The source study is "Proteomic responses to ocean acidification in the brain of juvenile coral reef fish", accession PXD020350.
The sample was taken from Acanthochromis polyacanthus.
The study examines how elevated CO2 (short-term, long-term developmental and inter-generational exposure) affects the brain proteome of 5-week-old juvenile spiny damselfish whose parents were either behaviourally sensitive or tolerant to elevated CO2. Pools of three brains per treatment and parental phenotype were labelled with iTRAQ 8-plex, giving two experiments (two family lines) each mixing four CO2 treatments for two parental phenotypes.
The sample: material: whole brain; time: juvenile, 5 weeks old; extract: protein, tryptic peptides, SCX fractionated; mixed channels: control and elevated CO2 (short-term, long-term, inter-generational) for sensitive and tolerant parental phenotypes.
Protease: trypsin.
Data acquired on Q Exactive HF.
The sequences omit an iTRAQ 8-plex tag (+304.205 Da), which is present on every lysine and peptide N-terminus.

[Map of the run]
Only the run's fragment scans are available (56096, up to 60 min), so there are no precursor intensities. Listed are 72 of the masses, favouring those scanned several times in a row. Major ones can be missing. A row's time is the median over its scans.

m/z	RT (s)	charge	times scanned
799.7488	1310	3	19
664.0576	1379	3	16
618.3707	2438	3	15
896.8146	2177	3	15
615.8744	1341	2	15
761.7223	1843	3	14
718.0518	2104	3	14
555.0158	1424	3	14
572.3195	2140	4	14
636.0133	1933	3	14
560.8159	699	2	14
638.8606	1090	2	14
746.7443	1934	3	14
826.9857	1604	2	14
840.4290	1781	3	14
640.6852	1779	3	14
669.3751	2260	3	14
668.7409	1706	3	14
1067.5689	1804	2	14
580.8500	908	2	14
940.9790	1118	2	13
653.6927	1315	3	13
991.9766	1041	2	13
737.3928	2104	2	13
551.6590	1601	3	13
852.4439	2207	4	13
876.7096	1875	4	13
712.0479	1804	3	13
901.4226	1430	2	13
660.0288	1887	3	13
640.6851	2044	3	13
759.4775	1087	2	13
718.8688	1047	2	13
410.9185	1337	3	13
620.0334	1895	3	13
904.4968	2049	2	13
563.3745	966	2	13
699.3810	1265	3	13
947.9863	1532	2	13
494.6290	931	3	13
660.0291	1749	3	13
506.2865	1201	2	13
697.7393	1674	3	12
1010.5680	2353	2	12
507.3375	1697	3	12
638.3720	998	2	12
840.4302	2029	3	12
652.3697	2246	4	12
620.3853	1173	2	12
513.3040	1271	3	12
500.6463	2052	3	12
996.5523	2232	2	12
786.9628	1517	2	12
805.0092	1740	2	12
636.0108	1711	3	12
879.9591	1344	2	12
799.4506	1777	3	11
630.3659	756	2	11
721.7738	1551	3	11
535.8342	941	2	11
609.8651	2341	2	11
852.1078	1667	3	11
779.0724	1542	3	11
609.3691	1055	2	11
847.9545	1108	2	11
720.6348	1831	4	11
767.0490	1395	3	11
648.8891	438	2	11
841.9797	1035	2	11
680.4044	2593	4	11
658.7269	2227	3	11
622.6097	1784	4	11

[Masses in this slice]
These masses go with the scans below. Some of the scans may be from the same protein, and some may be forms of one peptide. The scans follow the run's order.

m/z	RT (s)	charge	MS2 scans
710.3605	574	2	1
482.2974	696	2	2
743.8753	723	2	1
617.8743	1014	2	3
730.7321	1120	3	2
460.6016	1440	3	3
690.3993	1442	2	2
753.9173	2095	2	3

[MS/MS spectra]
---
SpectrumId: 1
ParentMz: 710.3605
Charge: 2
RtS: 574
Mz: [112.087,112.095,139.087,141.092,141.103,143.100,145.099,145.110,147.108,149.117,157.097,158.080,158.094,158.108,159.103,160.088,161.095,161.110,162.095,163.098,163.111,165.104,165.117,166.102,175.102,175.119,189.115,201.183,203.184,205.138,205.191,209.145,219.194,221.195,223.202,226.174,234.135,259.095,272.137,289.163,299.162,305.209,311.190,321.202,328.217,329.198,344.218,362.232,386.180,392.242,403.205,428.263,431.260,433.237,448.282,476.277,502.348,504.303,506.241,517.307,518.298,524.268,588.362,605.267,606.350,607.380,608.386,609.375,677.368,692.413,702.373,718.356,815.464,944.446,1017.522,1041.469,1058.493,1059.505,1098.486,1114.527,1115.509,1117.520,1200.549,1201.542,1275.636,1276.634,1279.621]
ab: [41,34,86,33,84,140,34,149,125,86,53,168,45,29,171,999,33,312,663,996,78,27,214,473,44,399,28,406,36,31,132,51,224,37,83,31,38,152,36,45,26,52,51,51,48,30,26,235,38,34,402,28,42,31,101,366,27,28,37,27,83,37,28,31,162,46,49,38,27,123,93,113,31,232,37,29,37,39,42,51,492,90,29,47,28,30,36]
Ranking:
* GNPELSDNNR (prob. 99%)
Source protein: Iron-sulfur cluster transfer protein NUBPL (A0A3Q1G2K9)
Fragment assignments: y1 (175.12), y2 (289.16), y3 (403.21), y5 (605.27), y6 (718.36), y8 (944.45), y9 (1058.49), b1 (362.23), b2 (476.28), b4 (702.37), b5 (815.46), b7 (1017.52), y1-NH3 (158.09), y2-NH3 (272.14), y3-NH3 (386.18), y9-NH3 (1041.47), b8-NH3 (1114.53), a2 (448.28), immonium R-NH3 (112.09), y9 iso1 (1059.51)

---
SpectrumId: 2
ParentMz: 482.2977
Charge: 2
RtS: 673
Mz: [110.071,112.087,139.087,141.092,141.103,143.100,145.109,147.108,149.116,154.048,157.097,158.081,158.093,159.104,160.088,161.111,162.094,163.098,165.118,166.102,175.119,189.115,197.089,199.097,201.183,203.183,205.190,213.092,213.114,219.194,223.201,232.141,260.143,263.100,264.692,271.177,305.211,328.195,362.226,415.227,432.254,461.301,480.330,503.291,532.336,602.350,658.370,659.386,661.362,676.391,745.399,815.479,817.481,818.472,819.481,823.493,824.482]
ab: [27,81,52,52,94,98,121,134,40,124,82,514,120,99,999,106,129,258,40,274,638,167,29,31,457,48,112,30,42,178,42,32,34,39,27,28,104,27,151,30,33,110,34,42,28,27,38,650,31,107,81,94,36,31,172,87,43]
Ranking:
* GVASGLR (prob. 50%)
Source protein: Phosphatidylinositol-specific phospholipase C, X domain containing 3 (A0A3Q1F0K4), if the peptide is right
Fragment assignments: y1 (175.12), y4 (432.25), y5 (503.29), b2 (461.30), b3 (532.34), b5 (676.39), y1-NH3 (158.09), y2-NH3 (271.18), y3-NH3 (328.20), y4-NH3 (415.23), immonium R-NH3 (112.09), intact tag (305.21)

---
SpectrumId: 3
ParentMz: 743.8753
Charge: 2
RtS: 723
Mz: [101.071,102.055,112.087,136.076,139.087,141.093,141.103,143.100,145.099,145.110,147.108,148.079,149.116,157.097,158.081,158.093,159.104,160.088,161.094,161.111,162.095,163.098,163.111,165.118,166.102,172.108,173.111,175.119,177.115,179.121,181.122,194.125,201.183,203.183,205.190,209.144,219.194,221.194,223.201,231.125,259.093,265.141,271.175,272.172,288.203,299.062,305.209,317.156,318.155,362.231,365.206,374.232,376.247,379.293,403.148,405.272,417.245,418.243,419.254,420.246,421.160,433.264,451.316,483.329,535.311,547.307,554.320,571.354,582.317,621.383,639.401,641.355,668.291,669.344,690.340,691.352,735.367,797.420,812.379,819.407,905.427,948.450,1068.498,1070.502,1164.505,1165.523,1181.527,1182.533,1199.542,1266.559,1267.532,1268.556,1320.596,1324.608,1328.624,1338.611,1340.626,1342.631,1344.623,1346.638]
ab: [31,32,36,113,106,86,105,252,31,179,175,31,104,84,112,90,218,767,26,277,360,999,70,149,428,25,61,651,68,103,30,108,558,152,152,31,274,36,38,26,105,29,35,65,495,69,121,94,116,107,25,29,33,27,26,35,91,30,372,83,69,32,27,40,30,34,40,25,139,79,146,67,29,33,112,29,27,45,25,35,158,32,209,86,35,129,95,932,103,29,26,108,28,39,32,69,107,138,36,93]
Ranking:
* NYSQGSEEIR (prob. 99%)
Source protein: Rho-associated protein kinase (A0A3Q1GF55)
Fragment assignments: y1 (175.12), y2 (288.20), y3 (417.25), y6 (690.34), y8 (905.43), y9 (1068.50), b1 (419.25), b2 (582.32), b3 (669.34), b4 (797.42), b7 (1070.50), b8 (1199.54), y1-NH3 (158.09), y2-NH3 (271.18), b8-H2O (1181.53), b8-NH3 (1182.53), a2 (554.32), a3 (641.36), precursor-NH3++ (735.37), int. GSEE (403.15), immonium Q (101.07), immonium E (102.06), immonium R-NH3 (112.09), immonium Y (136.08)

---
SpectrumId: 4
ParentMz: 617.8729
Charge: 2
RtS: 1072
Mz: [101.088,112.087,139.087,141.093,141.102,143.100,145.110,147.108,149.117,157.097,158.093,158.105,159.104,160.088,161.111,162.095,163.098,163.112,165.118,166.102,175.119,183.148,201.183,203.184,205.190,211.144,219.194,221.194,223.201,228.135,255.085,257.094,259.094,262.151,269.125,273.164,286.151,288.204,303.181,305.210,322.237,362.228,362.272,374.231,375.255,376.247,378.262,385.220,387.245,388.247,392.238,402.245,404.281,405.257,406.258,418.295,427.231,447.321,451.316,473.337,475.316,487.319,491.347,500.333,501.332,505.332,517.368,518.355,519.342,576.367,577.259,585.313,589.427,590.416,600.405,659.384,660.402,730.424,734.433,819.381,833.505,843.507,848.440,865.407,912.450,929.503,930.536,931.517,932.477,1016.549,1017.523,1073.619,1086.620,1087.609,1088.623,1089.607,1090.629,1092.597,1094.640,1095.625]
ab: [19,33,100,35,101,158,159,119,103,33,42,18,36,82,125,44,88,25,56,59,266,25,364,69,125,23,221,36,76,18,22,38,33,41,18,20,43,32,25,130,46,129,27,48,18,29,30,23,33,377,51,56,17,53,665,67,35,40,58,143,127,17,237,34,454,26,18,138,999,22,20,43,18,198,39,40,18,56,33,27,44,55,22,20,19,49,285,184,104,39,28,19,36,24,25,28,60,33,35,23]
Ranking:
* SLASAVVQR (prob. 90%)
Source protein: Iron-sulfur cluster transfer protein NUBPL (A0A3Q1G2K9)
Fragment assignments: y1 (175.12), y2 (303.18), y3 (402.25), y6 (659.38), y7 (730.42), y8 (843.51), b1 (392.24), b2 (505.33), b3 (576.37), b5 (734.43), b6 (833.51), y1-NH3 (158.09), y2-NH3 (286.15), y3-NH3 (385.22), b2-H2O (487.32), immonium R-NH3 (112.09)

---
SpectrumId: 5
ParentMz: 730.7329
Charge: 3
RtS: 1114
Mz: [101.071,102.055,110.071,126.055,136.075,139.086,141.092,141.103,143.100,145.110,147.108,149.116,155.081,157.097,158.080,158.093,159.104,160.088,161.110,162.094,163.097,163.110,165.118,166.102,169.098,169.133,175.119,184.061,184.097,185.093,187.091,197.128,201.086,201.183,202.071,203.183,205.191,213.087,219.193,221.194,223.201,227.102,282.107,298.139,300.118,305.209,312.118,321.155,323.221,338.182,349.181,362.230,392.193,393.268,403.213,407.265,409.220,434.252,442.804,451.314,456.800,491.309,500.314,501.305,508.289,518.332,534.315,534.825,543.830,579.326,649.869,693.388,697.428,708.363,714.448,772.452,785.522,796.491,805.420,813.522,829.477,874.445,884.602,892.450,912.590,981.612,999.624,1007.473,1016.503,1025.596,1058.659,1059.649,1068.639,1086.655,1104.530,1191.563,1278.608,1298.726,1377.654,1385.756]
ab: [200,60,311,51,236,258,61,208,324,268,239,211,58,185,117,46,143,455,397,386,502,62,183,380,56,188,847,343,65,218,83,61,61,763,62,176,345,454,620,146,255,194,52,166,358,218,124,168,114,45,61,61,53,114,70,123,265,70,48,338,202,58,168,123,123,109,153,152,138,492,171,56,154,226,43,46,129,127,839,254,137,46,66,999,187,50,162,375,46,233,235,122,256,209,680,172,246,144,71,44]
Ranking:
* GRPVVVSSPDSPEAVAYR (prob. 99%)
Source protein: Iron-sulfur cluster transfer protein NUBPL (A0A3Q1G2K9)
Fragment assignments: y1 (175.12), y2 (338.18), y3 (409.22), y4 (508.29), y5 (579.33), y6 (708.36), y7 (805.42), y7++ (403.21), y8 (892.45), y9 (1007.47), y10 (1104.53), y11 (1191.56), y12 (1278.61), y13 (1377.65), b1 (362.23), b2 (518.33), b4 (714.45), b5 (813.52), b5++ (407.27), b6 (912.59), b6++ (456.80), b7 (999.62), b7++ (500.31), b8 (1086.66), b8++ (543.83), b10 (1298.73), b10++ (649.87), b11 (1385.76), b11++ (693.39), y1-NH3 (158.09), y2-NH3 (321.16), y3-NH3 (392.19), y8-H2O (874.45), b2-NH3 (501.31), b4-NH3 (697.43), b5-NH3 (796.49), b7-H2O (981.61), b7-H2O++ (491.31), b8-H2O (1068.64), b8-H2O++ (534.83), a6 (884.60), a8 (1058.66), int. SP-CO (157.10), int. PV-CO (169.13), int. SP (185.09), int. PV (197.13), int. EA (201.09), int. PD (213.09), int. PE (227.10), int. SPD-H2O (282.11), int. PEA (298.14), int. SPD (300.12), immonium E (102.06), immonium Y (136.08)

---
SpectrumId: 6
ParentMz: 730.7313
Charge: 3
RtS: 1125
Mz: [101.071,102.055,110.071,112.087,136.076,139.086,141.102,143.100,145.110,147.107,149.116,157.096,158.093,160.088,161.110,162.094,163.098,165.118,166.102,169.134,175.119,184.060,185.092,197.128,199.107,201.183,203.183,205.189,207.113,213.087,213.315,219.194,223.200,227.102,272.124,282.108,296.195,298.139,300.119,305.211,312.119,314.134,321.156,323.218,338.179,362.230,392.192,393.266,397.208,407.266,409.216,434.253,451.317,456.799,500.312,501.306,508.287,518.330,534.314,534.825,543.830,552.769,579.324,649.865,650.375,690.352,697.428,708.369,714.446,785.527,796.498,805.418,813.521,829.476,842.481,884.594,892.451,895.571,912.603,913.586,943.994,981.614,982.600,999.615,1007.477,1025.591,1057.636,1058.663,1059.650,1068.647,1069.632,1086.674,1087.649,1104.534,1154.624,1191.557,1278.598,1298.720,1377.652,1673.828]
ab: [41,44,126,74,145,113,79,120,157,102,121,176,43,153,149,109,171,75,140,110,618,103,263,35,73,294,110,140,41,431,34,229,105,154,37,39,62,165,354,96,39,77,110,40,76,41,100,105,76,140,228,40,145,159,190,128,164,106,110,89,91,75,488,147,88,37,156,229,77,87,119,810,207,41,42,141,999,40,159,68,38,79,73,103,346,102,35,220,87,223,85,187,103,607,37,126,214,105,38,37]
Same precursor as scan 5 and at about the same time. The peaks in common include that scan's y6, y7, y8, y9, y10, y11, y12 and y13.
Ranking:
* GRPVVVSSPDSPEAVAYR (prob. 99%)
Source protein: Iron-sulfur cluster transfer protein NUBPL (A0A3Q1G2K9)
Fragment assignments: y1 (175.12), y2 (338.18), y3 (409.22), y4 (508.29), y5 (579.32), y6 (708.37), y7 (805.42), y8 (892.45), y9 (1007.48), y10 (1104.53), y10++ (552.77), y11 (1191.56), y12 (1278.60), y13 (1377.65), b1 (362.23), b2 (518.33), b4 (714.45), b5 (813.52), b5++ (407.27), b6 (912.60), b6++ (456.80), b7 (999.62), b7++ (500.31), b8 (1086.67), b8++ (543.83), b10 (1298.72), b10++ (649.87), y1-NH3 (158.09), y2-NH3 (321.16), y3-NH3 (392.19), y6-H2O (690.35), b2-NH3 (501.31), b4-NH3 (697.43), b5-NH3 (796.50), b6-NH3 (895.57), b7-H2O (981.61), b7-NH3 (982.60), b8-H2O (1068.65), b8-NH3 (1069.63), b8-H2O++ (534.83), a5 (785.53), a6 (884.59), a8 (1058.66), int. SP-CO (157.10), int. PV-CO (169.13), int. SP (185.09), int. PV (197.13), int. PE-CO (199.11), int. PD (213.09), int. PE (227.10), int. SSP (272.12), int. SPD-H2O (282.11), int. PVV (296.20), int. PEA (298.14), int. SPD (300.12), int. SPE (314.13), int. PEAV (397.21), immonium E (102.06), immonium R-NH3 (112.09), immonium Y (136.08), intact tag (305.21)

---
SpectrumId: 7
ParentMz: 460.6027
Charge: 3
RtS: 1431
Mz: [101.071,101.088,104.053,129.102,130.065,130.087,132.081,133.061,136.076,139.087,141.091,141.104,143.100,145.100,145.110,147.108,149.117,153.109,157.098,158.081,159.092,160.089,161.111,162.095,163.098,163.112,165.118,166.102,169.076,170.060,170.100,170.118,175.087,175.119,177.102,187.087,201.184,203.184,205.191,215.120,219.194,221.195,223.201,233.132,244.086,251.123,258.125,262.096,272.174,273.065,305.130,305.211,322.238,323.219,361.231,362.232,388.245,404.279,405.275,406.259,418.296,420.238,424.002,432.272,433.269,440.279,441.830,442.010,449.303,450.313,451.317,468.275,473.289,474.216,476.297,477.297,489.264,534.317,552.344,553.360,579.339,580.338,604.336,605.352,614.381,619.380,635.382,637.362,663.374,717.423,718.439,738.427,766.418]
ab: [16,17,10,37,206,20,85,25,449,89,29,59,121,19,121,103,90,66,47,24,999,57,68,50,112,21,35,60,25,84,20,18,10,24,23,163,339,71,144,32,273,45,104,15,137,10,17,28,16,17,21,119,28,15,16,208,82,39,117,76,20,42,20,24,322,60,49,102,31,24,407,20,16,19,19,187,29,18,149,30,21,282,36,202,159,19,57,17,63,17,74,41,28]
Ranking:
* GAFGEVQLVR (prob. 90%)
Source protein: Rho-associated protein kinase (A0A3Q1GF55)
Fragment assignments: y1 (175.12), b1 (362.23), b2 (433.27), b3 (580.34), b4 (637.36), b5 (766.42), a2 (405.28), a3 (552.34), immonium Q (101.07), intact tag (305.21)

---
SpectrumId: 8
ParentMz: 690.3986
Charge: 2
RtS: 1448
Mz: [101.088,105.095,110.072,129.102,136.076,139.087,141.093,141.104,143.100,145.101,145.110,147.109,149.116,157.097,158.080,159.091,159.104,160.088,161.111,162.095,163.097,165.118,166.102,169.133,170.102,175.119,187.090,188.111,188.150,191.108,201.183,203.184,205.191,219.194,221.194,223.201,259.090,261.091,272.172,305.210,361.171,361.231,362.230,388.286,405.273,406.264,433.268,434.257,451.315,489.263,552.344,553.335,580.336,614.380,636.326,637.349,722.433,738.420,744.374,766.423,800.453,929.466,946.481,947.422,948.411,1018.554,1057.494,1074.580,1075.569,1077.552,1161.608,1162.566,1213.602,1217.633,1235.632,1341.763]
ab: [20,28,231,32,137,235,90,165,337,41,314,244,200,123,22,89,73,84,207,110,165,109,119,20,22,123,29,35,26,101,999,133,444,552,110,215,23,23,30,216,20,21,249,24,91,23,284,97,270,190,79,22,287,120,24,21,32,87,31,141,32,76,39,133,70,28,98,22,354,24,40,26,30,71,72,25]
The same neutral mass as scan 7, in a different charge state and at about the same time. The peaks in common include that scan's b1, b2, b3, b4 and y1.
Ranking:
* GAFGEVQLVR (prob. 90%)
Source protein: Rho-associated protein kinase (A0A3Q1GF55)
Fragment assignments: y1 (175.12), y7 (800.45), y9 (1018.55), b1 (362.23), b2 (433.27), b3 (580.34), b4 (637.35), a2 (405.27), a3 (552.34), intact tag (305.21)

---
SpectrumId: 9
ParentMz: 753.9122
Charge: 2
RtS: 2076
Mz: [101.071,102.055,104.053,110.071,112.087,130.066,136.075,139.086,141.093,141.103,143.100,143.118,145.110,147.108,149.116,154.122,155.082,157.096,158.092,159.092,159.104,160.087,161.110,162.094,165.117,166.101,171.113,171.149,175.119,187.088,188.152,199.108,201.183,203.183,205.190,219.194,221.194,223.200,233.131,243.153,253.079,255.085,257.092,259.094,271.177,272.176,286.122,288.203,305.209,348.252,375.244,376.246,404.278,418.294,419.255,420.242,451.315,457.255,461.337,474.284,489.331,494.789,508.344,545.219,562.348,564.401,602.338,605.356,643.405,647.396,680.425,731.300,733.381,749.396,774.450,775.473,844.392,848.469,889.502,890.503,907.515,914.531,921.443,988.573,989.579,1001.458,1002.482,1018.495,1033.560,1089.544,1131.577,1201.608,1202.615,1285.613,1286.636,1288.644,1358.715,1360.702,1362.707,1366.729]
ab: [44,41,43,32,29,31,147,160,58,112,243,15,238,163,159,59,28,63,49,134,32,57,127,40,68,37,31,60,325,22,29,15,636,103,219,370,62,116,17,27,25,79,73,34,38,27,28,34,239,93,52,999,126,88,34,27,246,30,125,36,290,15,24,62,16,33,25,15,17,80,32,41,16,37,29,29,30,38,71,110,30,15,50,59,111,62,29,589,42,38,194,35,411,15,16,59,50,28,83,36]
Ranking:
* ALPGMMQWIR (prob. 99%)
Source protein: Phosphatidylinositol-specific phospholipase C, X domain containing 3 (A0A3Q1F0K4)
Fragment assignments: y1 (175.12), y2 (288.20), y3 (474.28), y4 (602.34), y5 (733.38), y7 (921.44), y8 (1018.50), y9 (1131.58), b1 (376.25), b2 (489.33), b4 (643.41), b5 (774.45), b7 (1033.56), y1-NH3 (158.09), y2-NH3 (271.18), y3-NH3 (457.26), y8-NH3 (1001.46), b8-H2O (1201.61), b8-NH3 (1202.62), a1 (348.25), a2 (461.34), int. PGM (286.12), int. PGMMQ (545.22), int. PGMMQW (731.30), immonium Q (101.07), immonium M (104.05), immonium R-NH3 (112.09), immonium W (159.09)
Likely also present: NVSLGNVLAVAYATQK (3+, m/z 752.78): y1 (451.32), b3 (605.36), y3 (680.43), b6 (889.50), b7 (988.57)

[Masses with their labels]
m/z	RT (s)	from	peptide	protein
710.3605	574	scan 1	GNPELSDNNR	Iron-sulfur cluster transfer protein NUBPL (A0A3Q1G2K9)
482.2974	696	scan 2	GVASGLR (only a guess)	Phosphatidylinositol-specific phospholipase C, X domain containing 3 (A0A3Q1F0K4), if the peptide is right
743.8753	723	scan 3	NYSQGSEEIR	Rho-associated protein kinase (A0A3Q1GF55)
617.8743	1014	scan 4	SLASAVVQR	Iron-sulfur cluster transfer protein NUBPL (A0A3Q1G2K9)
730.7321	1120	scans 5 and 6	GRPVVVSSPDSPEAVAYR	Iron-sulfur cluster transfer protein NUBPL (A0A3Q1G2K9)
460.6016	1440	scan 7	GAFGEVQLVR	Rho-associated protein kinase (A0A3Q1GF55)
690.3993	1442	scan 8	GAFGEVQLVR	Rho-associated protein kinase (A0A3Q1GF55)
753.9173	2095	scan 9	ALPGMMQWIR	Phosphatidylinositol-specific phospholipase C, X domain containing 3 (A0A3Q1F0K4)

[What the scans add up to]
- Scans 1, 4, 5 and 6: 3 peptides of Iron-sulfur cluster transfer protein NUBPL (A0A3Q1G2K9). These scans cover residues 128-137 and 294-320 of its 326 residues.
- Scans 3, 7 and 8: 2 peptides of Rho-associated protein kinase (A0A3Q1GF55). These scans cover residues 85-94 and 620-629 of its 1380 residues.